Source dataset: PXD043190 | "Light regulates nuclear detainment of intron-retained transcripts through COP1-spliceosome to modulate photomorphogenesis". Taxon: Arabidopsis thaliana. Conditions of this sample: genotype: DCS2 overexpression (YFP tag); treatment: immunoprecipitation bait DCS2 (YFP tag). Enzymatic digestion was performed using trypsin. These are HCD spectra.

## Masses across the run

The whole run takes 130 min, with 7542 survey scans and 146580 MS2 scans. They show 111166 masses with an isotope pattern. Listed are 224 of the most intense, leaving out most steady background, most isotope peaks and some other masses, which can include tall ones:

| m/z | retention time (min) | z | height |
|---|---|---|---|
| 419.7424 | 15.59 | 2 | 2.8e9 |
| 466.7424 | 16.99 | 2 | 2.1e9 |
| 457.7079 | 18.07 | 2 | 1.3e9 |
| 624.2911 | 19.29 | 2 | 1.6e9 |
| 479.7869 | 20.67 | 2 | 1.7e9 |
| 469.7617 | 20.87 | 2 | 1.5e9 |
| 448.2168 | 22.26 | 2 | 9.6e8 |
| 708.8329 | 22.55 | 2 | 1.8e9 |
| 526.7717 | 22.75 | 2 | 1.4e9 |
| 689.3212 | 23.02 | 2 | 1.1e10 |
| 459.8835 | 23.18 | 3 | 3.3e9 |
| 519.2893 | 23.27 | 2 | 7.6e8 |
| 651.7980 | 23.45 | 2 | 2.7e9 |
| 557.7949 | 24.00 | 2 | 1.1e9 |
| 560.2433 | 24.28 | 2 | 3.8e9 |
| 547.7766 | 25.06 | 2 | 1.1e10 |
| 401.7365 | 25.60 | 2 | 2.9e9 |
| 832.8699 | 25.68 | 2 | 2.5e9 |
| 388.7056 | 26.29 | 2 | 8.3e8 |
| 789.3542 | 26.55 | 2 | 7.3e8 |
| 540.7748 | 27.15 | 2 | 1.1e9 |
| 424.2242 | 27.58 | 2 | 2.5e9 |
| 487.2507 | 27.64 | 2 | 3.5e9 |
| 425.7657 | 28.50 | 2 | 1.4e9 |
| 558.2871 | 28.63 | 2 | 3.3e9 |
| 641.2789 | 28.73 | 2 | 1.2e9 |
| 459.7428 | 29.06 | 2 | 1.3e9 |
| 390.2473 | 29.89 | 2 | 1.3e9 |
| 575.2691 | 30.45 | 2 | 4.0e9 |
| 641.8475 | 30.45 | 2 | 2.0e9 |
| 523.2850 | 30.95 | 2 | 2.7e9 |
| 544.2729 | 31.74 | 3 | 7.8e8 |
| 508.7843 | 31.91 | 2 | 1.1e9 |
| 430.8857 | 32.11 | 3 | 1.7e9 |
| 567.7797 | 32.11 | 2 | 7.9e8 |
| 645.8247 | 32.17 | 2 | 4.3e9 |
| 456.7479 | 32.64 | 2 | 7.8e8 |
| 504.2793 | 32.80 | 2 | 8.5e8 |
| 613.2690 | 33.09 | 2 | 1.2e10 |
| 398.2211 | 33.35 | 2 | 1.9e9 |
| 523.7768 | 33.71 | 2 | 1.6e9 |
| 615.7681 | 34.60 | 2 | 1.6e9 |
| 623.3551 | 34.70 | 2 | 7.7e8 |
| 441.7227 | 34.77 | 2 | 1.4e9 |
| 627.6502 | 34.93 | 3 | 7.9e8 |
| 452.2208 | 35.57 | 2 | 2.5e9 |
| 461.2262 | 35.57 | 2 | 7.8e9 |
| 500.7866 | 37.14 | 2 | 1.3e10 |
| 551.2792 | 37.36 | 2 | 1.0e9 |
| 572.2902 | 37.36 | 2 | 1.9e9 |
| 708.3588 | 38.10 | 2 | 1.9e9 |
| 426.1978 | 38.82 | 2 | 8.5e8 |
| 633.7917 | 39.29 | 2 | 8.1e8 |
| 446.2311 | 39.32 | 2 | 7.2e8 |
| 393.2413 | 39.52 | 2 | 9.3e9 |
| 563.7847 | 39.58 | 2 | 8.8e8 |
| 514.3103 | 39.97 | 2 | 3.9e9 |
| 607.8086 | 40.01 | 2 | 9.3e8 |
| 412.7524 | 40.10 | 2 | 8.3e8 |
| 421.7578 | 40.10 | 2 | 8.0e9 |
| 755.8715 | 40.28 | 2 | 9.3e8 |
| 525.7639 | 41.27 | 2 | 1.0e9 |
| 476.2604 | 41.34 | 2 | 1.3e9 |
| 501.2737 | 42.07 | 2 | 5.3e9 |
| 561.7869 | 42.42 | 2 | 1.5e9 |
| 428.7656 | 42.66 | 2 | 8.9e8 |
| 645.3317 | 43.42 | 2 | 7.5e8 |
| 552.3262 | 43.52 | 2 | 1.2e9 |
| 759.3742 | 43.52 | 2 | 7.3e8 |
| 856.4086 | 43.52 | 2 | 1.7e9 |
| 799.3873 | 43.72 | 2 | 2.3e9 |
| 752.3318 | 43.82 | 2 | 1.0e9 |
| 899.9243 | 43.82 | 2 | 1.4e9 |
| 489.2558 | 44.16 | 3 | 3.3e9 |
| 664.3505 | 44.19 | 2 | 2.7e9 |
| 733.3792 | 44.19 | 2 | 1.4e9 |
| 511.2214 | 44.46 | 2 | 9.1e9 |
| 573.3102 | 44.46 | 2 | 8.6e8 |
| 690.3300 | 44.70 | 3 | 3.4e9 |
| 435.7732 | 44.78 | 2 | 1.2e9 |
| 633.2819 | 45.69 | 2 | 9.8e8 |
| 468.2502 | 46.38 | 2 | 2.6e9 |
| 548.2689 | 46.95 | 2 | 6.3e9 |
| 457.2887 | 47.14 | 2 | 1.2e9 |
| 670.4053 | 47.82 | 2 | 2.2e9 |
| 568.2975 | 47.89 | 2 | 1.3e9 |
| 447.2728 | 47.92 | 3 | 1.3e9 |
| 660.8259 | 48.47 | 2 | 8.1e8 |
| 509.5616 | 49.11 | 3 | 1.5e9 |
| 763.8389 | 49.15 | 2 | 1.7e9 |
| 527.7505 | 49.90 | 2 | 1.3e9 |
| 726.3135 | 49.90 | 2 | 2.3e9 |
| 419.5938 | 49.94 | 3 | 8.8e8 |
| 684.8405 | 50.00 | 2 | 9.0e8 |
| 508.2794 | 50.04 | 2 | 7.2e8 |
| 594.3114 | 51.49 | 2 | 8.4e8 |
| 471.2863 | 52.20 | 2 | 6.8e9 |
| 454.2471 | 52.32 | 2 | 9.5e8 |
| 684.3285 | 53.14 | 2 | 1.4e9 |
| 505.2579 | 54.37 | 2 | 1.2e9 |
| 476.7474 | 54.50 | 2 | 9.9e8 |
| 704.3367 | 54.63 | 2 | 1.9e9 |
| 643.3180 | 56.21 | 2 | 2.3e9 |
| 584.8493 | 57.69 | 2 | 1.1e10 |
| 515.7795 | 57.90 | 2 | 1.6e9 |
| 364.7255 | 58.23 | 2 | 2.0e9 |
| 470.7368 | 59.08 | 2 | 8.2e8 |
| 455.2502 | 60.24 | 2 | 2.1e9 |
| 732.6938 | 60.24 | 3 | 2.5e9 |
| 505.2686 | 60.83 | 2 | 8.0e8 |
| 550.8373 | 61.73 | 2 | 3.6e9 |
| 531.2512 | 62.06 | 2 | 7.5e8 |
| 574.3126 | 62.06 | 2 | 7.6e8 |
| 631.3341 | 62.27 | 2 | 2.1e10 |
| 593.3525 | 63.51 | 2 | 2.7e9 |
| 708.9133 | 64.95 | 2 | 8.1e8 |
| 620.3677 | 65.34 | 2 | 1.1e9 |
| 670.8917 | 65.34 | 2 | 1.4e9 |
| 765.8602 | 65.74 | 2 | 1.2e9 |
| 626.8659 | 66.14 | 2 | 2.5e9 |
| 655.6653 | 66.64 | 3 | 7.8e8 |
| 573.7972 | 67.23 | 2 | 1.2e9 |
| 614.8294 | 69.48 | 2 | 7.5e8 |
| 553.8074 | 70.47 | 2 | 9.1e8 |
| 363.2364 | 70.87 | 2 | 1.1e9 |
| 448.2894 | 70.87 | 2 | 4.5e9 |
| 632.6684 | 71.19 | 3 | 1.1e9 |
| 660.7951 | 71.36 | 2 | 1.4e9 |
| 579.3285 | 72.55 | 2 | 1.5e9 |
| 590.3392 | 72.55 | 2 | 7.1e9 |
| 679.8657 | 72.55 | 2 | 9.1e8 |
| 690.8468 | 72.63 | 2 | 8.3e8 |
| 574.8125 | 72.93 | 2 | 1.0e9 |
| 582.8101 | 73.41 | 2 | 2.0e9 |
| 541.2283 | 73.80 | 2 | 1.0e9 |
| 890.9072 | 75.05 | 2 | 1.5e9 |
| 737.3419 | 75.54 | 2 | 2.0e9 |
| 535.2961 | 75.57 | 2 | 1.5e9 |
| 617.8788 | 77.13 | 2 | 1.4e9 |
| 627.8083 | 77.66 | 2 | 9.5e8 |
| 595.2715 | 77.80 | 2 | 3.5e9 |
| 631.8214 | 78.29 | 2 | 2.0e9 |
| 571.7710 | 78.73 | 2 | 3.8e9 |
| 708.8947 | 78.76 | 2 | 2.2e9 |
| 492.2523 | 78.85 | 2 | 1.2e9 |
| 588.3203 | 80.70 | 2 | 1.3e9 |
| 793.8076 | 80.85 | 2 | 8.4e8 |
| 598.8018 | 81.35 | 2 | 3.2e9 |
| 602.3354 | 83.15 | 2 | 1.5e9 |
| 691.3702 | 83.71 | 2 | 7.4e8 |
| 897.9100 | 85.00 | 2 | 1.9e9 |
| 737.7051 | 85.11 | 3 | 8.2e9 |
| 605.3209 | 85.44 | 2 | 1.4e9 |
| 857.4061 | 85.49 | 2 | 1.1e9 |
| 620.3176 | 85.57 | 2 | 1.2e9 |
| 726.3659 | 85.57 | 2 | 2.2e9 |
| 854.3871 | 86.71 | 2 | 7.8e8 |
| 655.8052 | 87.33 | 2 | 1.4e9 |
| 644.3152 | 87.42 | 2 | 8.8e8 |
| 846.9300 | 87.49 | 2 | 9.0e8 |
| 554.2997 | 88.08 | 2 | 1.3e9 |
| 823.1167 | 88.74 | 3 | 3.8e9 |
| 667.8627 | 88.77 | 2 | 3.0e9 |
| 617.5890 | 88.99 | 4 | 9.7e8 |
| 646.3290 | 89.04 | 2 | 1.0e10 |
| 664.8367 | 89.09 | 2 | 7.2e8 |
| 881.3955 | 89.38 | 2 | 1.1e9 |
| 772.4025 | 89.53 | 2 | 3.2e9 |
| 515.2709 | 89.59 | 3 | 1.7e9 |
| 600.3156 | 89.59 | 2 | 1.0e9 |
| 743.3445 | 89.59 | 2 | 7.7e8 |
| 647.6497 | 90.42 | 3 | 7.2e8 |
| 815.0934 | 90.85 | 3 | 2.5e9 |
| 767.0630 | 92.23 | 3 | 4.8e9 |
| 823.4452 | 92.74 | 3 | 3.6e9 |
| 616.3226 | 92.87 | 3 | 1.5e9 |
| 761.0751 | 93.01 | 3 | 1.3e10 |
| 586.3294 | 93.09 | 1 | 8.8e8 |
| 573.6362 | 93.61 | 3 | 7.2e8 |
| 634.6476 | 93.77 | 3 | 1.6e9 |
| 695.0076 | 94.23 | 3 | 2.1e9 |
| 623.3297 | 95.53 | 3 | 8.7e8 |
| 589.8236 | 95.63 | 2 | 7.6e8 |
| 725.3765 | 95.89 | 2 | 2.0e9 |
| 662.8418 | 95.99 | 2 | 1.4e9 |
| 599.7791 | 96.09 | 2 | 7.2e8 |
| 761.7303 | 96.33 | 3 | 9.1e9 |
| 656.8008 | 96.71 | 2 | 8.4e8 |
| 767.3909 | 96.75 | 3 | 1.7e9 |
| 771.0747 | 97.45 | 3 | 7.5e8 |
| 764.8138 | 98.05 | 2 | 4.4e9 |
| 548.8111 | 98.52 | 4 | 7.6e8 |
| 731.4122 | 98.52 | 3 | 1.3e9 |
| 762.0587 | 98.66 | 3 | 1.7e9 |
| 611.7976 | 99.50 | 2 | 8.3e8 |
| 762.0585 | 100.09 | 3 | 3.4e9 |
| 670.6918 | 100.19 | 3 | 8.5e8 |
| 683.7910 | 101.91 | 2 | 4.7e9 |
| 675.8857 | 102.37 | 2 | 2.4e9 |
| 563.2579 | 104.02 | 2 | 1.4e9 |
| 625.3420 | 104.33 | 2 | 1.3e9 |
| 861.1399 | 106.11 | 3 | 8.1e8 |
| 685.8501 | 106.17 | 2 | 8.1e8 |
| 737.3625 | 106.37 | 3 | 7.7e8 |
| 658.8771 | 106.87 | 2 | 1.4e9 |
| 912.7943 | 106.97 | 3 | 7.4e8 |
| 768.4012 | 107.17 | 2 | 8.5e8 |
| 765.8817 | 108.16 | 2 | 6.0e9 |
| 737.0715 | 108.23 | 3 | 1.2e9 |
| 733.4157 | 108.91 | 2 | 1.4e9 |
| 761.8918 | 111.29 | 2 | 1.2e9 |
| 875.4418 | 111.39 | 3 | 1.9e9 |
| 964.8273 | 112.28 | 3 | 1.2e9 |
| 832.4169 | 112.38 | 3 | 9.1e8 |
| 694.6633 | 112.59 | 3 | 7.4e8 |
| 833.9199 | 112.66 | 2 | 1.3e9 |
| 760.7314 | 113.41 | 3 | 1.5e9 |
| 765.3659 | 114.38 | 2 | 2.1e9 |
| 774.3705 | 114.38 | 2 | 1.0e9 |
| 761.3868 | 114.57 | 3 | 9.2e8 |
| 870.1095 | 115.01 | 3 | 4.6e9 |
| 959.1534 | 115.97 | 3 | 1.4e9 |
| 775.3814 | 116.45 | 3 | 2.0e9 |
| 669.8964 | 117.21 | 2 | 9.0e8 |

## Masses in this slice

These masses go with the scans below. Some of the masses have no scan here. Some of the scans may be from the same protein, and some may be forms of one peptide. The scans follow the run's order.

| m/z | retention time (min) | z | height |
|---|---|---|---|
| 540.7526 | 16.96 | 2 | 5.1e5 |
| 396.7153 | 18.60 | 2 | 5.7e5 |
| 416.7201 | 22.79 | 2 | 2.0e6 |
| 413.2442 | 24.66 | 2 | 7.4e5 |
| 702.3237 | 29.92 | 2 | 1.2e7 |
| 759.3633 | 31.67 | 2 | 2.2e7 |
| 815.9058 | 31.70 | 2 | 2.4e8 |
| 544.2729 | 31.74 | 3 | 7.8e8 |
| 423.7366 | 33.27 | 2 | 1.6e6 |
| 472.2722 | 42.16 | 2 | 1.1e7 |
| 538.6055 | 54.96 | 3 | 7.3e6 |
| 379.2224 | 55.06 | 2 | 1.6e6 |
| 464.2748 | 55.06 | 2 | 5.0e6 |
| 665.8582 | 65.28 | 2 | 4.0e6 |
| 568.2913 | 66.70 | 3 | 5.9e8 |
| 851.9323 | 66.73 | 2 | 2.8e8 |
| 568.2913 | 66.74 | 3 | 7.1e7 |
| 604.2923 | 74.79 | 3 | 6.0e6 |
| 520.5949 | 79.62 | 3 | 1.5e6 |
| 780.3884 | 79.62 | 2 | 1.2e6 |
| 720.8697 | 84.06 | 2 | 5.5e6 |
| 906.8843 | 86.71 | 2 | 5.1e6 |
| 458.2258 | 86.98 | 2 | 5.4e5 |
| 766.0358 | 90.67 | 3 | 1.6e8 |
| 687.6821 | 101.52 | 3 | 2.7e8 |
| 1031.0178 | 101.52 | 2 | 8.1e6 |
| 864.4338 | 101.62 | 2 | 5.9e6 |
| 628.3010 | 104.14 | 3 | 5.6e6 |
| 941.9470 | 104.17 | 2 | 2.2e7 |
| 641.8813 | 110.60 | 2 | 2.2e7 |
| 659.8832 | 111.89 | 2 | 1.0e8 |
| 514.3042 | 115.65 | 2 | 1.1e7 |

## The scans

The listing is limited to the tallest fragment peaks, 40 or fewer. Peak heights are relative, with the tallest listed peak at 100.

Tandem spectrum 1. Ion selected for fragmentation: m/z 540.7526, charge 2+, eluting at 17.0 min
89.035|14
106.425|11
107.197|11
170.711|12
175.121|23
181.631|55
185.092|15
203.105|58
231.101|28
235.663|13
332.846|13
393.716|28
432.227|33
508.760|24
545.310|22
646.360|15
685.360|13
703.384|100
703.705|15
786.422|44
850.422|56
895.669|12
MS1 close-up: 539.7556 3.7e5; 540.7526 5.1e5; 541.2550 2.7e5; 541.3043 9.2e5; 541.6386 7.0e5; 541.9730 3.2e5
Fragment assignments:
- y1 +R, 175.121
- y3 +QE, 432.227
- y4 +L, 545.310
- y5 +T, 646.360
- y6 +G, 703.384
- y7 +M[Oxidation], 850.422
- b2 +TE, 231.101
- y7-CH4SO, 786.422
- a2, 203.105
- parent-CH4SO²⁺, 508.760
Likeliest peptide: TEM[Oxidation]GTLQER (99%)
Source protein: ATP synthase subunit beta, chloroplastic (atpB, P19366)

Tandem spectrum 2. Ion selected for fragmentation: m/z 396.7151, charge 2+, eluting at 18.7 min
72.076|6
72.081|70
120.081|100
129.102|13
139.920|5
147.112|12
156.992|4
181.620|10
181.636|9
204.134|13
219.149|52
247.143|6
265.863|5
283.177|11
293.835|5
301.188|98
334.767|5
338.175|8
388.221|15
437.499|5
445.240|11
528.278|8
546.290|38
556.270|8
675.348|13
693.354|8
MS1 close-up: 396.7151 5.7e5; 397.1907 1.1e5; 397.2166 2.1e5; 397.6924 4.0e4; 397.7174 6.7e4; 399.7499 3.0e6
Fragment assignments:
- y1 +K, 147.112
- y2 +G, 204.134
- y3 +P, 301.188
- y4 +S, 388.221
- y5 +G, 445.240
- y6 +T, 546.290
- y7 +F, 693.354
- b2 +VF, 247.143
- y1-H2O, 129.102
- y3-H2O, 283.177
- y6-H2O, 528.278
- y7-H2O, 675.348
- y7-H2O²⁺, 338.175
- a2, 219.149
- immonium V, 72.081
- immonium F, 120.081
Likeliest peptide: VFTGSPGK (99%)
Source protein: ATP synthase subunit beta, chloroplastic (atpB, P19366)

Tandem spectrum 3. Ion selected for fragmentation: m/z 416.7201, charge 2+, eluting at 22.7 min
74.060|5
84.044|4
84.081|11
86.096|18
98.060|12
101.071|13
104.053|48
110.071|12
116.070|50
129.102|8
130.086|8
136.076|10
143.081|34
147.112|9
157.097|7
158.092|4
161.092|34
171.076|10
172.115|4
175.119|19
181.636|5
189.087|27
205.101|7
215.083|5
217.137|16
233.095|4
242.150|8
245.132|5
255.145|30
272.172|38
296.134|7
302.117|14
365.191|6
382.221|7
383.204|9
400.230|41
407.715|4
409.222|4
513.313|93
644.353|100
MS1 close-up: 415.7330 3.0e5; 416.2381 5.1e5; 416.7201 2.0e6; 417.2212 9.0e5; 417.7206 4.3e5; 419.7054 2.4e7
Fragment assignments:
- y1 +R, 175.119
- y2 +P, 272.172
- y3 +Q, 400.230
- y4 +L, 513.313
- y5 +M, 644.353
- b2 +ST, 189.087
- y1-NH3, 158.092
- y2-NH3, 255.145
- y3-H2O, 382.221
- y3-NH3, 383.204
- b2-H2O, 171.076
- b3-H2O, 302.117
- a2, 161.092
- parent-H2O²⁺, 407.715
- internal-TM-CO, 205.101
- internal-TM-H2O, 215.083
- internal-ML-CO, 217.137
- internal-TM, 233.095
- internal-LQ, 242.150
- internal-ML, 245.132
- immonium T, 74.060
- immonium Q-NH3, 84.044
- immonium L/I, 86.096
- immonium Q, 101.071
- immonium M, 104.053
Likeliest peptide: STMLQPR (99%)
Source protein: ATP synthase subunit beta, chloroplastic (atpB, P19366)

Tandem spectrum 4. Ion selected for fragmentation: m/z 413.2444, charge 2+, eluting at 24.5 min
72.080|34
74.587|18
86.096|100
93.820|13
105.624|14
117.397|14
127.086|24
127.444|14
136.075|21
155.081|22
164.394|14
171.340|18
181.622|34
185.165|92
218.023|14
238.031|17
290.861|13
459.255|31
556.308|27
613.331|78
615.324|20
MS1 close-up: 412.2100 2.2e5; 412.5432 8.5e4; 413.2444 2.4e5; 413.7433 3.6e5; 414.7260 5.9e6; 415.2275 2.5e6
Fragment assignments: no ion series assigned
Likeliest peptide: unidentified

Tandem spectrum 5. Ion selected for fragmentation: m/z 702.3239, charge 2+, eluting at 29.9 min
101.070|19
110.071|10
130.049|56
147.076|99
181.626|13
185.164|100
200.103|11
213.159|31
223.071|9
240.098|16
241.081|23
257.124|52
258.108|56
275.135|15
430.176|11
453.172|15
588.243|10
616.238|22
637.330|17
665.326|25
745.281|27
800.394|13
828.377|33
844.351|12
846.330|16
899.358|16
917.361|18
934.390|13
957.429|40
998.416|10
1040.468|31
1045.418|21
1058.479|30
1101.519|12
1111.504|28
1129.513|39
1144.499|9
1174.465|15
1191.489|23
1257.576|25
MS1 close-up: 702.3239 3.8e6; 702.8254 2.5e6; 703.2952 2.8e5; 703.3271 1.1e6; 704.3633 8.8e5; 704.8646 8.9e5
Fragment assignments:
- y1 +Q, 147.076
- y2 +Q, 275.135
- y10, 1191.489
- b2 +IV, 213.159
- b6, 665.326
- b7 +Y, 828.377
- b8 +E, 957.429
- b9 +T, 1058.479
- b10 +A, 1129.513
- b11 +Q, 1257.576
- y1-NH3, 130.049
- y2-H2O, 257.124
- y2-NH3, 258.108
- y7-NH3²⁺, 430.176
- y10-NH3, 1174.465
- b9-H2O, 1040.468
- b10-H2O, 1111.504
- a2, 185.164
- a6, 637.330
- a7, 800.394
- a10, 1101.519
- internal-AQ, 200.103
- internal-GEEH, 453.172
- immonium Q, 101.070
- immonium H, 110.071
Likeliest peptide: IVGEEHYETAQQ (99%)
Source protein: ATP synthase subunit beta, chloroplastic (atpB, P19366)

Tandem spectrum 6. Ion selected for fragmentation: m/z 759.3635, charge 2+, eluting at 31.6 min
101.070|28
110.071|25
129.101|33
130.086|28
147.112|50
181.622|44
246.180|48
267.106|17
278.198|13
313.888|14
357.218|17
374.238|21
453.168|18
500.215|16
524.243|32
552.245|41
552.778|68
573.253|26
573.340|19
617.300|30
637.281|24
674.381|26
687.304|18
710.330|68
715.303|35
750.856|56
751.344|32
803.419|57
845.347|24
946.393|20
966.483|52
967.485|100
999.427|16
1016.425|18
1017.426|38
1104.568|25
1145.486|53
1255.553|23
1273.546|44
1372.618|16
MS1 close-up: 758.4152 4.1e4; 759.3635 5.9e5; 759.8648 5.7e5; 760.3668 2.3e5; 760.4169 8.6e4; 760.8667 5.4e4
Fragment assignments:
- y1 +K, 147.112
- y2 +V, 246.180
- y3 +Q, 374.238
- y5 +AQ, 573.340
- y6 +T, 674.381
- y7 +E, 803.419
- y8 +Y, 966.483
- b5, 552.245
- b6 +Y, 715.303
- b9 +ETA, 1016.425
- y1-NH3, 130.086
- a2, 129.101
- a5, 524.243
- a6, 687.304
- parent-NH3²⁺, 750.856
- internal-GEEH, 453.168
- immonium Q, 101.070
- immonium H, 110.071
Likeliest peptide: VGEEHYETAQQVK (99%)
Source protein: ATP synthase subunit beta, chloroplastic (atpB, P19366)

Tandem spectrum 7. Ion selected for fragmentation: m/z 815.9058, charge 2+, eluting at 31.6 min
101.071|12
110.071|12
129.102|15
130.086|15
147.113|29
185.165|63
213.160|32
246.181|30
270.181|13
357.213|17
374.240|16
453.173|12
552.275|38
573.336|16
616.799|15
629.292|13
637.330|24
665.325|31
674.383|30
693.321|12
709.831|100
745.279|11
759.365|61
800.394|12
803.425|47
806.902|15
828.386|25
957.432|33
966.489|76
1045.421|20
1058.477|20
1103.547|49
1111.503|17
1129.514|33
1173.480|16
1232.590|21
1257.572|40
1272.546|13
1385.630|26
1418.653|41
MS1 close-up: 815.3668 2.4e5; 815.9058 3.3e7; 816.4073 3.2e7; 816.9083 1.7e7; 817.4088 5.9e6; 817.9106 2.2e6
Compared with scan 6, this peptide measures about 113.08 Da heavier. The two peak together, so the shorter may have broken off the longer in the ion source. Recurring here: scan 6's y1, y2, y3, y5, y6, y7 and y8. Moved by the same mass: scan 6's b5 to 665.325 (b6 here), b6 to 828.386 (b7 here), b9 to 1129.514 (b10 here).
Fragment assignments:
- y1 +K, 147.113
- y2 +V, 246.181
- y3 +Q, 374.240
- y5 +AQ, 573.336
- y6 +T, 674.383
- y7 +E, 803.425
- y8 +Y, 966.489
- y9 +H, 1103.547
- y9²⁺, 552.275
- y10 +E, 1232.590
- y10²⁺, 616.799
- y12 +GE, 1418.653
- y12²⁺, 709.831
- y13²⁺ +V, 759.365
- b2 +IV, 213.160
- b3 +G, 270.181
- b6 +EEH, 665.325
- b7 +Y, 828.386
- b8 +E, 957.432
- b9 +T, 1058.477
- b10 +A, 1129.514
- b11 +Q, 1257.572
- b11²⁺, 629.292
- b12 +Q, 1385.630
- b12²⁺, 693.321
- y1-H2O, 129.102
- y1-NH3, 130.086
- y3-NH3, 357.213
- b10-H2O, 1111.503
- a2, 185.165
- a6, 637.330
- a7, 800.394
- parent-H2O²⁺, 806.902
- internal-GEEH, 453.173
- immonium Q, 101.071
- immonium H, 110.071
Likeliest peptide: IVGEEHYETAQQVK (99%)
Source protein: ATP synthase subunit beta, chloroplastic (atpB, P19366)

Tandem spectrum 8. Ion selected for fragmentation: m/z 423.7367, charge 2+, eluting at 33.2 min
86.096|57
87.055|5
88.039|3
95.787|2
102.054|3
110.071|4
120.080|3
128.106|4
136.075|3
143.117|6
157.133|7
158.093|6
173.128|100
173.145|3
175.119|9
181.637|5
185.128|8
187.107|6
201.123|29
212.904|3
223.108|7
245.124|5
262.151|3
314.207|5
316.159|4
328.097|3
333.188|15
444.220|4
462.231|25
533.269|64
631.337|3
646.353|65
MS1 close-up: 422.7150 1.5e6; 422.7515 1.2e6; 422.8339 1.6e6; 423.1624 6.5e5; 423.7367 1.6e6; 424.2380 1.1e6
Fragment assignments:
- y1 +R, 175.119
- y2 +S, 262.151
- y3 +A, 333.188
- y4 +E, 462.231
- y5 +A, 533.269
- y6 +L, 646.353
- b2 +SL, 201.123
- b3 +L, 314.207
- y1-NH3, 158.093
- y2-NH3, 245.124
- y3-NH3, 316.159
- y4-H2O, 444.220
- y4-NH3²⁺, 223.108
- a2, 173.128
- internal-LA-CO, 157.133
- internal-LA, 185.128
- immonium L/I, 86.096
- immonium E, 102.054
Likeliest peptide: SLLAEASR (99%)
Source protein: Large ribosomal subunit protein uL4y (RPL4D, P49691)

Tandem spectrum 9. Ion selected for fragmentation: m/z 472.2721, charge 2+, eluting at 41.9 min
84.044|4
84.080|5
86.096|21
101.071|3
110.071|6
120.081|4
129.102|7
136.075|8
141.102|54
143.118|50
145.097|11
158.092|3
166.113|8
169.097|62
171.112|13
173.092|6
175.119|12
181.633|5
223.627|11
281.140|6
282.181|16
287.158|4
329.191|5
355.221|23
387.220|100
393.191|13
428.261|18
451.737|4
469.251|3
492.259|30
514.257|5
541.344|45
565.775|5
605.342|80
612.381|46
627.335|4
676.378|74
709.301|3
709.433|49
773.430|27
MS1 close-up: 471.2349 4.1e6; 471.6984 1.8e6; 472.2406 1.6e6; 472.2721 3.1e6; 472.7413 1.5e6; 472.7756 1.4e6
Fragment assignments:
- y1 +R, 175.119
- y3 +M[Oxidation]A, 393.191
- y4 +V, 492.259
- y5 +L, 605.342
- y6 +A, 676.378
- y7 +P, 773.430
- y7²⁺, 387.220
- b2 +AV, 171.112
- y1-NH3, 158.092
- y3-CH4SO, 329.191
- y4-CH4SO, 428.261
- y5-CH4SO, 541.344
- y6-CH4SO, 612.381
- y7-CH4SO, 709.433
- y7-CH4SO²⁺, 355.221
- a2, 143.118
- internal-PA-CO, 141.102
- internal-PA, 169.097
- internal-PAL, 282.181
- immonium L/I, 86.096
Likeliest peptide: AVPALVM[Oxidation]AR (99%)
Source protein: Large ribosomal subunit protein uL4y (RPL4D, P49691) (or a close relative)

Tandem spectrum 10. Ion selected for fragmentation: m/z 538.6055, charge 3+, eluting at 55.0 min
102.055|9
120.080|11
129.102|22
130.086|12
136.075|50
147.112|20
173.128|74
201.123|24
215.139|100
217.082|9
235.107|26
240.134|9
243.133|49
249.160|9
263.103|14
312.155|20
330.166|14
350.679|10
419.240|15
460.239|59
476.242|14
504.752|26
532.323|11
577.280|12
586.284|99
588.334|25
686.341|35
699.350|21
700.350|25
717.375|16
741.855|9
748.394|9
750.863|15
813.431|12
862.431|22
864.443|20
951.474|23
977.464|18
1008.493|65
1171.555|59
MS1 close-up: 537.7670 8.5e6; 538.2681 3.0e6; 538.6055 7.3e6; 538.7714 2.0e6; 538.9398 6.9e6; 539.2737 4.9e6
Fragment assignments:
- y1 +K, 147.112
- y4 +PSE, 460.239
- y5 +K, 588.334
- y6 +E, 717.375
- y7 +F, 864.443
- y8 +S, 951.474
- y8²⁺, 476.242
- y9 +G, 1008.493
- y9²⁺, 504.752
- y10 +Y, 1171.555
- y10²⁺, 586.284
- y12²⁺ +SI, 686.341
- y13²⁺ +E, 750.863
- b2 +LE, 243.133
- b3 +S, 330.166
- y1-H2O, 129.102
- y1-NH3, 130.086
- y6-NH3, 700.350
- y6-NH3²⁺, 350.679
- y10-H2O²⁺, 577.280
- y13-H2O²⁺, 741.855
- b3-H2O, 312.155
- a2, 215.139
- internal-SI-CO, 173.128
- internal-SI, 201.123
- internal-ES, 217.082
- internal-SF, 235.107
- immonium E, 102.055
- immonium F, 120.080
- immonium Y, 136.075
Likeliest peptide: LESIYGSFEKPSEK (99%)
Source protein: Large ribosomal subunit protein uL4y (RPL4D, P49691) (or a close relative)

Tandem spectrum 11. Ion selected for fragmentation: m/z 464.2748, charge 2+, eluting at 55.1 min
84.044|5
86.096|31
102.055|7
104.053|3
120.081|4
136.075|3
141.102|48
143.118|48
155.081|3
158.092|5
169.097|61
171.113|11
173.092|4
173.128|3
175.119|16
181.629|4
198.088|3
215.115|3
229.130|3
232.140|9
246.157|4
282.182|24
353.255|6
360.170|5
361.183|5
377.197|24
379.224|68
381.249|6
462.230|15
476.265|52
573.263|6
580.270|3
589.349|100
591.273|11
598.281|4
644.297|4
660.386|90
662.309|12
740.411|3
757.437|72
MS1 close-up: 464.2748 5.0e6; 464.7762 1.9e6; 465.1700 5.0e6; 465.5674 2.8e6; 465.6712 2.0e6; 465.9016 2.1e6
Relative to scan 9, this peptide measures about 15.99 Da lighter. Recurring here: that scan's b2 and y1. Moved by the same mass: scan 9's y3 to 377.197, y4 to 476.265, y5 to 589.349, y6 to 660.386, y7 to 757.437.
Fragment assignments:
- y1 +R, 175.119
- y2 +A, 246.157
- y3 +M, 377.197
- y4 +V, 476.265
- y5 +L, 589.349
- y6 +A, 660.386
- y7 +P, 757.437
- y7²⁺, 379.224
- b2 +AV, 171.113
- y1-NH3, 158.092
- y2-NH3, 229.130
- y3-NH3, 360.170
- y7-NH3, 740.411
- a2, 143.118
- internal-PA-CO, 141.102
- internal-PA, 169.097
- internal-PAL, 282.182
- internal-VPAL, 381.249
- immonium L/I, 86.096
- immonium M, 104.053
Likeliest peptide: AVPALVMAR (99%)
Source protein: Large ribosomal subunit protein uL4y (RPL4D, P49691) (or a close relative)

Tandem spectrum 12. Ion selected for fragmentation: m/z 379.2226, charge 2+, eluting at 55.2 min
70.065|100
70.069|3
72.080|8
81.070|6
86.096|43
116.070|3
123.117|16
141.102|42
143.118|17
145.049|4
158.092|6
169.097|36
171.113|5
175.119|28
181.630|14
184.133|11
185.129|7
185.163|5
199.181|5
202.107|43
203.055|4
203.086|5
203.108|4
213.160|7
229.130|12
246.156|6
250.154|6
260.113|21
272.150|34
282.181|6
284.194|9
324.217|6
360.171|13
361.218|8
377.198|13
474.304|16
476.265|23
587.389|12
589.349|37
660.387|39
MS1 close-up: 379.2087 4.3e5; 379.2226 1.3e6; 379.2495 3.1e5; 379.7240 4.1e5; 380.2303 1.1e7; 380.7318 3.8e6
Against scan 11, this peptide measures about 170.10 Da lighter. The two peak together, so the shorter may have broken off the longer in the ion source. Shared peaks include that scan's y1, y2, y3, y4, y5 and y6.
Fragment assignments:
- y1 +R, 175.119
- y2 +A, 246.156
- y3 +M, 377.198
- y4 +V, 476.265
- y5 +L, 589.349
- y6 +A, 660.387
- b2 +PA, 169.097
- b3 +L, 282.181
- y1-NH3, 158.092
- y2-NH3, 229.130
- y3-NH3, 360.171
- a2, 141.102
- internal-AL, 185.129
- internal-LV-CO, 185.163
- internal-MA, 203.086
- internal-LV, 213.160
- internal-ALV, 284.194
- immonium P, 70.065
- immonium V, 72.080
- immonium L/I, 86.096
Likeliest peptide: PALVMAR (99%)
Source protein: Large ribosomal subunit protein uL4y (RPL4D, P49691) (or a close relative)

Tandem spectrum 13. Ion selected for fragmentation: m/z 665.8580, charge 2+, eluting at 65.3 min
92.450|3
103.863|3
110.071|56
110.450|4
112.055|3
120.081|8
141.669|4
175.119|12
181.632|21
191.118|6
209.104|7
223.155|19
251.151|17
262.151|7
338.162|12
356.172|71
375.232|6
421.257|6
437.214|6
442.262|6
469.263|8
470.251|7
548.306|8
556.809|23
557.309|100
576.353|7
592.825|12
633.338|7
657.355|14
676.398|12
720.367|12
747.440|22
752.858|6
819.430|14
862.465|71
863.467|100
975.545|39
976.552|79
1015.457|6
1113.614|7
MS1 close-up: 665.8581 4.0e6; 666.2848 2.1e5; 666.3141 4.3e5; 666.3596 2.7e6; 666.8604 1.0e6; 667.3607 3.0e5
Fragment assignments:
- y1 +R, 175.119
- y2 +S, 262.151
- y3 +L, 375.232
- y6 +TTV, 676.398
- y7 +A, 747.440
- y8 +D, 862.465
- y9 +L, 975.545
- y10²⁺ +H, 556.809
- b3 +FAH, 356.172
- b4 +L, 469.263
- b3-H2O, 338.162
- a2, 191.118
- parent-NH3²⁺, 657.355
- internal-AH, 209.104
- internal-HL-CO, 223.155
- internal-HL, 251.151
- internal-AHLD, 437.214
- immonium H, 110.071
- immonium F, 120.081
Likeliest peptide: FAHLDATTVLSR (99%)
Source protein: ATP synthase subunit beta, chloroplastic (atpB, P19366) (or a close relative)

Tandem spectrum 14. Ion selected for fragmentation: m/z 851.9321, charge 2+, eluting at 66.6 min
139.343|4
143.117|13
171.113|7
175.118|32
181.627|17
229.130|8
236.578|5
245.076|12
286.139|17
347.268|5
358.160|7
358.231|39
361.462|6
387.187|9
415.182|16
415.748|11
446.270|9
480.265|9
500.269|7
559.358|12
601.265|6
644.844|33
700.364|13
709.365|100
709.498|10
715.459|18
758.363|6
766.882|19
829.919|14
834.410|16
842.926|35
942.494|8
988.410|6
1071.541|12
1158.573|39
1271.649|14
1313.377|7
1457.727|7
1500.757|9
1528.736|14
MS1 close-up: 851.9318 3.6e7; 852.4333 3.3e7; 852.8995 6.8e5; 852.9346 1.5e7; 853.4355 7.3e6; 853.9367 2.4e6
Fragment assignments:
- y1 +R, 175.118
- y4 +TVA, 446.270
- y5 +L, 559.358
- y6 +R, 715.459
- y7²⁺ +D, 415.748
- y8²⁺ +E, 480.265
- y11²⁺ +LSE, 644.844
- y12²⁺ +E, 709.365
- y13²⁺ +D, 766.882
- b2 +GL, 171.113
- b3 +D, 286.139
- b4 +E, 415.182
- b9, 988.410
- b13, 1457.727
- b14 +A, 1528.736
- y2-NH3, 229.130
- y8-NH3, 942.494
- y9-NH3, 1071.541
- y10-NH3, 1158.573
- y11-NH3, 1271.649
- y12-H2O²⁺, 700.364
- y13-NH3²⁺, 758.363
- a2, 143.117
- a4, 387.187
- a14, 1500.757
- parent-H2O²⁺, 842.926
- internal-DE, 245.076
- internal-LDE, 358.160
Likeliest peptide: GLDELSEEDRLTVAR (99%)
Source protein: ATP synthase subunit beta, chloroplastic (atpB, P19366)

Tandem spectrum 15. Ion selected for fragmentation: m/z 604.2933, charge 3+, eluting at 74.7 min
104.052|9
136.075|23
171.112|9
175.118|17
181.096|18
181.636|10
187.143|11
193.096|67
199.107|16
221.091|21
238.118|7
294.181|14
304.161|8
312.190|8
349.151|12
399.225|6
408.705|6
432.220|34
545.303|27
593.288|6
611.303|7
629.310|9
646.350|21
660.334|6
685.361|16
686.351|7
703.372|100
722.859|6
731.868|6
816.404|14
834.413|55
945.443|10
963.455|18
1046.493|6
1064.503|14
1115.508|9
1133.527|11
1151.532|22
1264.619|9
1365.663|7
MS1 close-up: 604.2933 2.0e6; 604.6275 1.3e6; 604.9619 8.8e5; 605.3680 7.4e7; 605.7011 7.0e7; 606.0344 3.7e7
Against scan 1, the neutral mass is about 730.37 Da heavier. The peaks in common include scan 1's y1, y3, y4, y5 and y6.
Fragment assignments:
- y1 +R, 175.118
- y2 +E, 304.161
- y3 +Q, 432.220
- y4 +L, 545.303
- y5 +T, 646.350
- y6 +G, 703.372
- y7 +M, 834.413
- y8 +E, 963.455
- y9 +T, 1064.503
- y10 +S, 1151.532
- y11 +L, 1264.619
- y12 +T, 1365.663
- y13²⁺ +P, 731.868
- b2 +GY, 221.091
- b3 +Q, 349.151
- b6 +PTL, 660.334
- y6-H2O, 685.361
- y6-NH3, 686.351
- y7-H2O, 816.404
- y7-H2O²⁺, 408.705
- y8-H2O, 945.443
- y9-H2O, 1046.493
- y10-H2O, 1133.527
- y13-H2O²⁺, 722.859
- a2, 193.096
- internal-PT-CO, 171.112
- internal-PT-H2O, 181.096
- internal-PT, 199.107
- internal-PTL-H2O, 294.181
- internal-PTL, 312.190
- internal-PTLS, 399.225
- internal-PTLSTE, 629.310
- immonium M, 104.052
- immonium Y, 136.075
Likeliest peptide: GYQPTLSTEMGTLQER (99%)
Source protein: ATP synthase subunit beta, chloroplastic (atpB, P19366)

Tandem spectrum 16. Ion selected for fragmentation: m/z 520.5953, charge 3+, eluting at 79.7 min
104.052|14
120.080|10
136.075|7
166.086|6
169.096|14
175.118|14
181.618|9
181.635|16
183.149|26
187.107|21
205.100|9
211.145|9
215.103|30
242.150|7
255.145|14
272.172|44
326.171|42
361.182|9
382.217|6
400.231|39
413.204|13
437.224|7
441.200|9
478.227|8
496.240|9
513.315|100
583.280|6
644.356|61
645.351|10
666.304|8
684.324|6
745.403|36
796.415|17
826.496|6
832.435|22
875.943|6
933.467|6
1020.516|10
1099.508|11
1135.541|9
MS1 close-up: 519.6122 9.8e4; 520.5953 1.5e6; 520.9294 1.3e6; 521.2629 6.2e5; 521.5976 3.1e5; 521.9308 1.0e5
Relative to scan 3, the neutral mass is about 727.34 Da heavier. The peaks in common include that scan's y1, y2, y3, y4 and y5.
Fragment assignments:
- y1 +R, 175.118
- y2 +P, 272.172
- y3 +Q, 400.231
- y4 +L, 513.315
- y5 +M, 644.356
- y6 +T, 745.403
- y7 +S, 832.435
- y9 +ST, 1020.516
- y10 +D, 1135.541
- b2 +VD, 215.103
- y2-NH3, 255.145
- a2, 187.107
- internal-PL-CO, 183.149
- internal-PL, 211.145
- internal-LQ, 242.150
- internal-DPL, 326.171
- internal-PLDS, 413.204
- internal-DPLD, 441.200
- immonium M, 104.052
Likeliest peptide: VDPLDSTSTMLQPR (99%)
Source protein: ATP synthase subunit beta, chloroplastic (atpB, P19366)

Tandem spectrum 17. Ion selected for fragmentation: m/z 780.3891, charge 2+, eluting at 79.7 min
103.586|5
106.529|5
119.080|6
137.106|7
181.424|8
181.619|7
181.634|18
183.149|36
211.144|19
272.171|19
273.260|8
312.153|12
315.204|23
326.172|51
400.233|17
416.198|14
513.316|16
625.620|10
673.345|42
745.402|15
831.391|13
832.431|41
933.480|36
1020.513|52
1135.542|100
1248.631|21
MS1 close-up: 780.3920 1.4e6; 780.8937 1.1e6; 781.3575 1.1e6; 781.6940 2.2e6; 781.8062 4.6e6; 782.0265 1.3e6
The same neutral mass as scan 16, at another charge and at about the same time. Shared peaks include scan 16's y2, y3, y4, y6, y7, y9 and y10.
Fragment assignments:
- y2 +PR, 272.171
- y3 +Q, 400.233
- y4 +L, 513.316
- y6 +TM, 745.402
- y7 +S, 832.431
- y8 +T, 933.480
- y9 +S, 1020.513
- y10 +D, 1135.542
- y11 +L, 1248.631
- y12²⁺ +P, 673.345
- b3 +VDP, 312.153
- internal-PL-CO, 183.149
- internal-PL, 211.144
- internal-DPL, 326.172
Likeliest peptide: VDPLDSTSTMLQPR (99%)
Source protein: ATP synthase subunit beta, chloroplastic (atpB, P19366)

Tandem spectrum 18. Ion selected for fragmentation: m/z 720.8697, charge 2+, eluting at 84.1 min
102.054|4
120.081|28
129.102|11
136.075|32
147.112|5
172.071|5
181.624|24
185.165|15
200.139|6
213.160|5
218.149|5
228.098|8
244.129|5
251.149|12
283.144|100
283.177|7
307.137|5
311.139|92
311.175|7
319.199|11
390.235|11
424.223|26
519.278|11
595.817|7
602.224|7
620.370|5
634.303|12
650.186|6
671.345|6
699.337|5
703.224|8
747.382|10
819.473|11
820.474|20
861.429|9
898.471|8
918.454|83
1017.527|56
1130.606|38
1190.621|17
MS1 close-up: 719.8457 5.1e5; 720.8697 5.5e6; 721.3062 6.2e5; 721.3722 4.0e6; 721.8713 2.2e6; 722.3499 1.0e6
Fragment assignments:
- y1 +K, 147.112
- y2 +A, 218.149
- y3 +T, 319.199
- y4 +A, 390.235
- y5 +E, 519.278
- y6 +D, 634.303
- y7 +I, 747.382
- y8 +N, 861.429
- y9 +G, 918.454
- y10 +V, 1017.527
- y11 +L, 1130.606
- b2 +FY, 311.139
- b3 +L, 424.223
- y1-H2O, 129.102
- y2-H2O, 200.139
- a2, 283.144
- internal-GN, 172.071
- internal-LV-CO, 185.165
- internal-LV, 213.160
- internal-ATA, 244.129
- immonium E, 102.054
- immonium F, 120.081
- immonium Y, 136.075
Likeliest peptide: FYLVGNIDEATAK (99%)
Source protein: ATP synthase subunit beta, chloroplastic (atpB, P19366)

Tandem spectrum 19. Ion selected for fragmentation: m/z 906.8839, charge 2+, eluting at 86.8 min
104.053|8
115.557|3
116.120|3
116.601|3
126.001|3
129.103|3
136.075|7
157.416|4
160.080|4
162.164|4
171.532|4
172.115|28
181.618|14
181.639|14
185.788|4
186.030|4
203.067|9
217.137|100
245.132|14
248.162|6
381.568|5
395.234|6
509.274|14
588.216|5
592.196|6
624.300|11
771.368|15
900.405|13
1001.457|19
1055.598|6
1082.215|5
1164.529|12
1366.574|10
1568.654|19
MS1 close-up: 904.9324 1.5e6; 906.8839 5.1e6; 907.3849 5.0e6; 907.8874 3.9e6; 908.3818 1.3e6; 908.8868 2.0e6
Fragment assignments:
- y2 +TK, 248.162
- y3 +F, 395.234
- y4 +N, 509.274
- y5 +D, 624.300
- y6 +F, 771.368
- y7 +E, 900.405
- y8 +T, 1001.457
- y9 +Y, 1164.529
- y11 +SD, 1366.574
- y13 +SD, 1568.654
- b2 +MI, 245.132
- y1-H2O, 129.103
- a2, 217.137
- internal-SD, 203.067
- immonium M, 104.053
- immonium Y, 136.075
Likeliest peptide: MISDSDYTEFDNFTK (99%)
Source protein: Large ribosomal subunit protein uL4y (RPL4D, P49691) (or a close relative)

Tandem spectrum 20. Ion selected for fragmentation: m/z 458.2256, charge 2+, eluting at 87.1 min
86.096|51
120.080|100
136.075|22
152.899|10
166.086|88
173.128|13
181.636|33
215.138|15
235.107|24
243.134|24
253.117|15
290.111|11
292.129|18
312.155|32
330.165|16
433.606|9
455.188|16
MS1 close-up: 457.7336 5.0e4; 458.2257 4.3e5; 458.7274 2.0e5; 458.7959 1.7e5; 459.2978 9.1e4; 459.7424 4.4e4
Relative to scan 10, this peptide measures about 698.36 Da lighter. Recurring here: that scan's b2 and b3. Moved by the same mass: that scan's y7 to 166.086 (y1 here), y8 to 253.117 (y2 here).
Fragment assignments:
- y1 +F, 166.086
- y2 +S, 253.117
- b2 +LE, 243.134
- b3 +S, 330.165
- y2-H2O, 235.107
- y3-H2O, 292.129
- y4-H2O, 455.188
- b3-H2O, 312.155
- a2, 215.138
- immonium L/I, 86.096
- immonium F, 120.080
- immonium Y, 136.075
Likeliest peptide: LESIYGSF (95%)
Source protein: Large ribosomal subunit protein uL4y (RPL4D, P49691) (or a close relative)

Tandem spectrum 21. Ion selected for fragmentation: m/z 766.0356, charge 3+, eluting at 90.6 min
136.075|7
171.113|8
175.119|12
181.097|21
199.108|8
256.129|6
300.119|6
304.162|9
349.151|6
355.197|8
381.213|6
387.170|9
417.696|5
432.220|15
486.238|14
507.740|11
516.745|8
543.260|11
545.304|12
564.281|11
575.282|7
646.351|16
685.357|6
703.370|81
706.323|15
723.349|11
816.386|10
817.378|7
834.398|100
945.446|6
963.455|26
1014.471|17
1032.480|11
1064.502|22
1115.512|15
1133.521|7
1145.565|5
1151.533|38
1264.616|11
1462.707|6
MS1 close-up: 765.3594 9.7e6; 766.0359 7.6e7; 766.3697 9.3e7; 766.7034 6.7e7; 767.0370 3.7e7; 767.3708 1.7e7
Relative to scan 15, this peptide measures about 485.23 Da heavier. Recurring here: that scan's y3, y4, y5, y6, y8, y9, y10 and y11. Moved by the same mass: scan 15's b2 to 706.323 (b7 here), b6 to 1145.565 (b11 here).
Fragment assignments:
- y1 +R, 175.119
- y2 +E, 304.162
- y3 +Q, 432.220
- y4 +L, 545.304
- y5 +T, 646.351
- y6 +G, 703.370
- y8 +EM, 963.455
- y9 +T, 1064.502
- y10 +S, 1151.533
- y11 +L, 1264.616
- b4, 387.170
- b5 +V, 486.238
- b6 +G, 543.260
- b7 +Y, 706.323
- b10 +QPT, 1032.480
- b11 +L, 1145.565
- y6-H2O, 685.357
- y7-NH3, 817.378
- y8-H2O, 945.446
- y10-H2O, 1133.521
- y13-NH3²⁺, 723.349
- b10-H2O, 1014.471
- internal-AV, 171.113
- internal-PT-H2O, 181.097
- internal-PT, 199.108
- internal-PSA, 256.129
- internal-GYQ, 349.151
- internal-PSAV, 355.197
- internal-PSAVGY, 575.282
- immonium Y, 136.075
Likeliest peptide: MPSAVGYQPTLSTEMGTLQER (99%)
Source protein: ATP synthase subunit beta, chloroplastic (atpB, P19366)

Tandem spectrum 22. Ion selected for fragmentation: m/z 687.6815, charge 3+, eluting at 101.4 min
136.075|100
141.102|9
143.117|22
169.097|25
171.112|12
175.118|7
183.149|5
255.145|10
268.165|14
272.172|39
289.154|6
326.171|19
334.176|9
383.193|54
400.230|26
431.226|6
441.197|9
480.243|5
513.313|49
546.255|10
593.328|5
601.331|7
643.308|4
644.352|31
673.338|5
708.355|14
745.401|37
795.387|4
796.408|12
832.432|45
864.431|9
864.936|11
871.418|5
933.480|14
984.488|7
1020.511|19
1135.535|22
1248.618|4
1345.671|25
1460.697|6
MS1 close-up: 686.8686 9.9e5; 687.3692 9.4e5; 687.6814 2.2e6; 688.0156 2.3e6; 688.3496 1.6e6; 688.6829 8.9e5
Against scan 16, the neutral mass is about 501.26 Da heavier. The peaks in common include scan 16's y2, y3, y4, y5, y6, y7, y9 and y10.
Fragment assignments:
- y1 +R, 175.118
- y2 +P, 272.172
- y3 +Q, 400.230
- y4 +L, 513.313
- y5 +M, 644.352
- y6 +T, 745.401
- y7 +S, 832.432
- y8 +T, 933.480
- y9 +S, 1020.511
- y10 +D, 1135.535
- y11 +L, 1248.618
- y12 +P, 1345.671
- y12²⁺, 673.338
- y13 +D, 1460.697
- y16²⁺ +PAV, 864.431
- b2 +GI, 171.112
- b3 +Y, 334.176
- b4 +P, 431.226
- b6 +AV, 601.331
- y2-NH3, 255.145
- a2, 143.117
- internal-PA-CO, 141.102
- internal-PA, 169.097
- internal-PAV, 268.165
- internal-DPL, 326.171
- internal-PAVD, 383.193
- internal-DPLD, 441.197
- internal-PAVDP, 480.243
- internal-PAVDPL, 593.328
- immonium Y, 136.075
- y16²⁺ M+1, 864.936
Likeliest peptide: GIYPAVDPLDSTSTMLQPR (99%)
Source protein: ATP synthase subunit beta, chloroplastic (atpB, P19366)

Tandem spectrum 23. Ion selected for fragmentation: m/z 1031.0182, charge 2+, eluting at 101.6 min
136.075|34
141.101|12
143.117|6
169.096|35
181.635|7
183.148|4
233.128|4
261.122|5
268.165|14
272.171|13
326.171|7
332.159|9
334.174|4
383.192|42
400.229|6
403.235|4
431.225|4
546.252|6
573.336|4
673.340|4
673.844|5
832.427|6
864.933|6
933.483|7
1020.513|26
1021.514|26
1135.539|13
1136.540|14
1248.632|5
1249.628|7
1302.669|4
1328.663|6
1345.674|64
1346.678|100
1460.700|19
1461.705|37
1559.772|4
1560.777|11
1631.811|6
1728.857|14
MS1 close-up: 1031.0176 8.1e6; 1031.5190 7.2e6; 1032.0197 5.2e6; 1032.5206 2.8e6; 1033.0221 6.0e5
Same neutral mass as scan 22, in a different charge state and at about the same time. Recurring here: scan 22's y7, y8, y9, y10, y11, y12, y12²⁺ and y13.
Fragment assignments:
- y2 +PR, 272.171
- y3 +Q, 400.229
- y7, 832.427
- y8 +T, 933.483
- y9 +S, 1020.513
- y10 +D, 1135.539
- y11 +L, 1248.632
- y12 +P, 1345.674
- y12²⁺, 673.340
- y13 +D, 1460.700
- y14 +V, 1559.772
- b3 +GIY, 334.174
- b4 +P, 431.225
- a2, 143.117
- a4, 403.235
- internal-PAV, 268.165
- internal-DPL, 326.171
- internal-YPA, 332.159
- internal-PAVD, 383.192
- immonium Y, 136.075
- y12²⁺ M+1, 673.844
- y9 M+1, 1021.514
- y10 M+1, 1136.540
- y11 M+1, 1249.628
- y12 M+1, 1346.678
Likeliest peptide: GIYPAVDPLDSTSTMLQPR (99%)
Source protein: ATP synthase subunit beta, chloroplastic (atpB, P19366)

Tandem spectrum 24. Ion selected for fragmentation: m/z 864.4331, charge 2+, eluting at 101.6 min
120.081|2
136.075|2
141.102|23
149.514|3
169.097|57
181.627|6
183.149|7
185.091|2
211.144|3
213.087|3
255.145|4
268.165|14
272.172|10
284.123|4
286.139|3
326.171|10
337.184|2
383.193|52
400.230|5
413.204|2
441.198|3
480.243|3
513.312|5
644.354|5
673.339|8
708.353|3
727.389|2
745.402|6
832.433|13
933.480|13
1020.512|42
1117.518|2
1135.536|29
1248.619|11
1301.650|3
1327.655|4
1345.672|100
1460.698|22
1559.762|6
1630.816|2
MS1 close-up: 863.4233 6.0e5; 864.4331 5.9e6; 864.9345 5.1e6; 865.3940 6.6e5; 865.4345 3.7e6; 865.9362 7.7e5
Compared with scan 16, the neutral mass is about 168.09 Da heavier. Shared peaks include that scan's y2, y3, y4, y5, y6, y7, y9 and y10. Moved by the same mass: scan 16's b2 to 383.193 (b4 here).
Fragment assignments:
- y2 +PR, 272.172
- y3 +Q, 400.230
- y4 +L, 513.312
- y5 +M, 644.354
- y6 +T, 745.402
- y7 +S, 832.433
- y8 +T, 933.480
- y9 +S, 1020.512
- y10 +D, 1135.536
- y11 +L, 1248.619
- y12 +P, 1345.672
- y12²⁺, 673.339
- y13 +D, 1460.698
- y14 +V, 1559.762
- y15 +A, 1630.816
- b2 +PA, 169.097
- b3 +V, 268.165
- b4 +D, 383.193
- b5 +P, 480.243
- b7 +LD, 708.353
- y2-NH3, 255.145
- y6-H2O, 727.389
- y10-H2O, 1117.518
- y12-H2O, 1327.655
- a2, 141.102
- internal-PL-CO, 183.149
- internal-DP-CO, 185.091
- internal-PL, 211.144
- internal-DP, 213.087
- internal-AVD, 286.139
- internal-DPL, 326.171
- internal-PLDS, 413.204
- internal-DPLD, 441.198
Likeliest peptide: PAVDPLDSTSTMLQPR (99%)
Source protein: ATP synthase subunit beta, chloroplastic (atpB, P19366)

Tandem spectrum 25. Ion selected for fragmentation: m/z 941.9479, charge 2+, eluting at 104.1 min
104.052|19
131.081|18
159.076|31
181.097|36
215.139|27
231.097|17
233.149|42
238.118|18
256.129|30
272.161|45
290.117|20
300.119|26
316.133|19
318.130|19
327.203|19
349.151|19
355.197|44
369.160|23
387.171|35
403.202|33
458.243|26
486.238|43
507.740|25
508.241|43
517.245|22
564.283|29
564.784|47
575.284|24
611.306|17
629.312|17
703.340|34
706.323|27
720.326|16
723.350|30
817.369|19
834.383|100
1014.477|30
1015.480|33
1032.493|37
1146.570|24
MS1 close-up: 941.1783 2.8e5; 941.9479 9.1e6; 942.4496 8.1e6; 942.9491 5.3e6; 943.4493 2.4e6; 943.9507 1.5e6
Compared with scan 21, the neutral mass is about 413.20 Da lighter. Shared peaks include scan 21's b4, b5 and b7. Shifted by that mass: scan 21's y5 to 233.149 (y2 here).
Fragment assignments:
- y2 +TL, 233.149
- b3 +MPS, 316.133
- b4 +A, 387.171
- b5 +V, 486.238
- b7 +GY, 706.323
- b8 +Q, 834.383
- y2-H2O, 215.139
- y3-H2O, 272.161
- y4-H2O, 403.202
- y7-H2O, 720.326
- b4-H2O, 369.160
- b10-H2O, 1014.477
- a5, 458.243
- internal-SA-CO, 131.081
- internal-SA, 159.076
- internal-TE, 231.097
- internal-PSA-H2O, 238.118
- internal-PSA, 256.129
- internal-MGT, 290.117
- internal-STE-H2O, 300.119
- internal-STE, 318.130
- internal-GYQ, 349.151
- internal-PSAV, 355.197
- internal-PSAVGY, 575.284
- internal-PTLSTE, 629.312
- immonium M, 104.052
- b10-H2O M+1, 1015.480
Likeliest peptide: MPSAVGYQPTLSTEMGTL (90%)
Source protein: ATP synthase subunit beta, chloroplastic (atpB, P19366)

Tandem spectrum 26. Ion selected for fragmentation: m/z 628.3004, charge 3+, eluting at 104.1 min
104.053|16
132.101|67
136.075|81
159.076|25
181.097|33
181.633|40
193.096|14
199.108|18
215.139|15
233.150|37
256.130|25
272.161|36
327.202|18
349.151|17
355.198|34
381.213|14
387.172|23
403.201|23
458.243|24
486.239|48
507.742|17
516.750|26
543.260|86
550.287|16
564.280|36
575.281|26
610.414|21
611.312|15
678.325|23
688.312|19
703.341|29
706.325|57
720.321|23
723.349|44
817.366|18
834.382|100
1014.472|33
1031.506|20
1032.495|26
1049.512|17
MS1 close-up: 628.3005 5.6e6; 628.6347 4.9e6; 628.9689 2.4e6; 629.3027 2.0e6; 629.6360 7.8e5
The same neutral mass as scan 25, in a different charge state and at about the same time. The peaks in common include scan 25's b4, b5, b7, b8 and y2.
Fragment assignments:
- y1 +L, 132.101
- y2 +T, 233.150
- y10, 1049.512
- b4, 387.172
- b5 +V, 486.239
- b6 +G, 543.260
- b7 +Y, 706.325
- b8 +Q, 834.382
- b10 +PT, 1032.495
- y2-H2O, 215.139
- y3-H2O, 272.161
- y4-H2O, 403.201
- y7-H2O, 720.321
- y10-H2O, 1031.506
- b7-H2O, 688.312
- b8-NH3, 817.366
- b10-H2O, 1014.472
- a5, 458.243
- a7, 678.325
- internal-SA, 159.076
- internal-PT-H2O, 181.097
- internal-PT, 199.108
- internal-PSA, 256.130
- internal-GYQ, 349.151
- internal-PSAV, 355.198
- internal-PSAVGY, 575.281
- immonium M, 104.053
- immonium Y, 136.075
Likeliest peptide: MPSAVGYQPTLSTEMGTL (90%)
Source protein: ATP synthase subunit beta, chloroplastic (atpB, P19366)

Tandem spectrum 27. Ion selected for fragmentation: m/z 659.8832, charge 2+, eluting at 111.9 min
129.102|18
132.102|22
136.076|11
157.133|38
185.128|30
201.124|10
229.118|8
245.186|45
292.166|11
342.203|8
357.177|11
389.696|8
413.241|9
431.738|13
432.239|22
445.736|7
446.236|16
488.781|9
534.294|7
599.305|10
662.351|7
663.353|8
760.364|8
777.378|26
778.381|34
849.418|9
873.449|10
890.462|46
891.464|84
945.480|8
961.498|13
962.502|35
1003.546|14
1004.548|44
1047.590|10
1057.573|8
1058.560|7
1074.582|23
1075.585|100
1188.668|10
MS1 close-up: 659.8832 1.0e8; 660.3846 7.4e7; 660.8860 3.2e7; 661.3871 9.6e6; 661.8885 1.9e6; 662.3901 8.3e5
Fragment assignments:
- y1 +L, 132.102
- y2 +I, 245.186
- b2 +YK, 292.166
- b4 +EL, 534.294
- b5 +Q, 662.351
- b6 +D, 777.378
- b7 +I, 890.462
- b7²⁺, 445.736
- b8 +I, 1003.546
- b9 +A, 1074.582
- internal-DII, 342.203
- internal-LQD, 357.177
- internal-DIIA, 413.241
- immonium Y, 136.076
Likeliest peptide: YKELQDIIAIL (99%)
Source protein: ATP synthase subunit beta, chloroplastic (atpB, P19366)

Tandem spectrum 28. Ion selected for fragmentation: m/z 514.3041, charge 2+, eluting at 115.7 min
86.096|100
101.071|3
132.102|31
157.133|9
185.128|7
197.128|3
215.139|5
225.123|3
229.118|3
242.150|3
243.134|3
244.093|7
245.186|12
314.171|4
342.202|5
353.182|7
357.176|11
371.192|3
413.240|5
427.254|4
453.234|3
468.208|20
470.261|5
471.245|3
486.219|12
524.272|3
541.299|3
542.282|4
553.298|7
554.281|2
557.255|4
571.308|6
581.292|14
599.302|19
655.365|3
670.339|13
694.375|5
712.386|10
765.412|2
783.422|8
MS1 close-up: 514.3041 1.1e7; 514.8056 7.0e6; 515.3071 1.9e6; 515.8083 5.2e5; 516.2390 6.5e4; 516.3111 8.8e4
Relative to scan 27, the neutral mass is about 291.16 Da lighter. Recurring here: that scan's y1 and y2. Shifted by that mass: that scan's b4 to 243.134 (b2 here), b5 to 371.192 (b3 here), b6 to 486.219 (b4 here), b7 to 599.302 (b5 here), b8 to 712.386 (b6 here).
Fragment assignments:
- y1 +L, 132.102
- y2 +I, 245.186
- b2 +EL, 243.134
- b3 +Q, 371.192
- b4 +D, 486.219
- b5 +I, 599.302
- b6 +I, 712.386
- b7 +A, 783.422
- b2-H2O, 225.123
- b3-H2O, 353.182
- b4-H2O, 468.208
- b5-H2O, 581.292
- b6-H2O, 694.375
- b7-H2O, 765.412
- a2, 215.139
- a5, 571.308
- internal-IA-CO, 157.133
- internal-IA, 185.128
- internal-DI, 229.118
- internal-LQ, 242.150
- internal-QD, 244.093
- internal-DII, 342.202
- internal-LQD, 357.176
- internal-DIIA, 413.240
- internal-LQDI, 470.261
- immonium L/I, 86.096
- immonium Q, 101.071
Likeliest peptide: ELQDIIAIL (99%)
Source protein: ATP synthase subunit beta, chloroplastic (atpB, P19366)

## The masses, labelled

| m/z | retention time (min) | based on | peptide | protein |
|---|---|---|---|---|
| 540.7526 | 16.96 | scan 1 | TEM[Oxidation]GTLQER | atpB |
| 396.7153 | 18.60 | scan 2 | VFTGSPGK | atpB |
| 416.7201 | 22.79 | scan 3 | STMLQPR | atpB |
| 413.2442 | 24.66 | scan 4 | unlabelled | - |
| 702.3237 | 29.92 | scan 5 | IVGEEHYETAQQ | atpB |
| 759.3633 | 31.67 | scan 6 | VGEEHYETAQQVK | atpB |
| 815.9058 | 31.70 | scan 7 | IVGEEHYETAQQVK | atpB |
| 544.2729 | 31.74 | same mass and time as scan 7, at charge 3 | IVGEEHYETAQQVK | atpB |
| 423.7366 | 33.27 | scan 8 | SLLAEASR | RPL4D |
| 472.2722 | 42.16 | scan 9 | AVPALVM[Oxidation]AR | RPL4D (or a close relative) |
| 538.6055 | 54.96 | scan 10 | LESIYGSFEKPSEK | RPL4D (or a close relative) |
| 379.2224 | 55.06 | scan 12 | PALVMAR | RPL4D (or a close relative) |
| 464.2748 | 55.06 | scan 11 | AVPALVMAR | RPL4D (or a close relative) |
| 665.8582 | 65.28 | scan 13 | FAHLDATTVLSR | atpB (or a close relative) |
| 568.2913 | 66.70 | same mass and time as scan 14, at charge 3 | GLDELSEEDRLTVAR | atpB |
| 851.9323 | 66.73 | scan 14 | GLDELSEEDRLTVAR | atpB |
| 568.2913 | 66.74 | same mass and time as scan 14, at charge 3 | GLDELSEEDRLTVAR | atpB |
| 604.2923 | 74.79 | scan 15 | GYQPTLSTEMGTLQER | atpB |
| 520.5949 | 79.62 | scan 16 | VDPLDSTSTMLQPR | atpB |
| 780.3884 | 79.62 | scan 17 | VDPLDSTSTMLQPR | atpB |
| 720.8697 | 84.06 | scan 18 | FYLVGNIDEATAK | atpB |
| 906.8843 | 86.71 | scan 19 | MISDSDYTEFDNFTK | RPL4D (or a close relative) |
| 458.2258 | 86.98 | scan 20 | LESIYGSF | RPL4D (or a close relative) |
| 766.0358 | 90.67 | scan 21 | MPSAVGYQPTLSTEMGTLQER | atpB |
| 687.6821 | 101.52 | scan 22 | GIYPAVDPLDSTSTMLQPR | atpB |
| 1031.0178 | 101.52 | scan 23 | GIYPAVDPLDSTSTMLQPR | atpB |
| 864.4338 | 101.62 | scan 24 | PAVDPLDSTSTMLQPR | atpB |
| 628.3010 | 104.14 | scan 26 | MPSAVGYQPTLSTEMGTL | atpB |
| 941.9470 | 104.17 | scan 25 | MPSAVGYQPTLSTEMGTL | atpB |
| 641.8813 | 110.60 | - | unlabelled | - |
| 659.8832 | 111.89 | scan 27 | YKELQDIIAIL | atpB |
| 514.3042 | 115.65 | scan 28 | ELQDIIAIL | atpB |

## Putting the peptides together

- Scans 1, 2, 3, 5, 6, 7, 13, 14, 15, 16, 17, 18, 21, 22, 23, 24, 25, 26, 27 and 28: 17 peptides of ATP synthase subunit beta, chloroplastic (atpB, P19366). These scans cover residues 292-312, 343-354, 360-392, 398-423, 440-447 and 474-486 of its 498 residues. 1 of the peptides could also come from a close relative.
- Scans 8, 9, 10, 11, 12, 19 and 20: 6 peptides of Large ribosomal subunit protein uL4y (RPL4D, P49691). These scans cover residues 138-146, 267-280, 346-353 and 387-401 of its 407 residues. 5 of the peptides could also come from a close relative.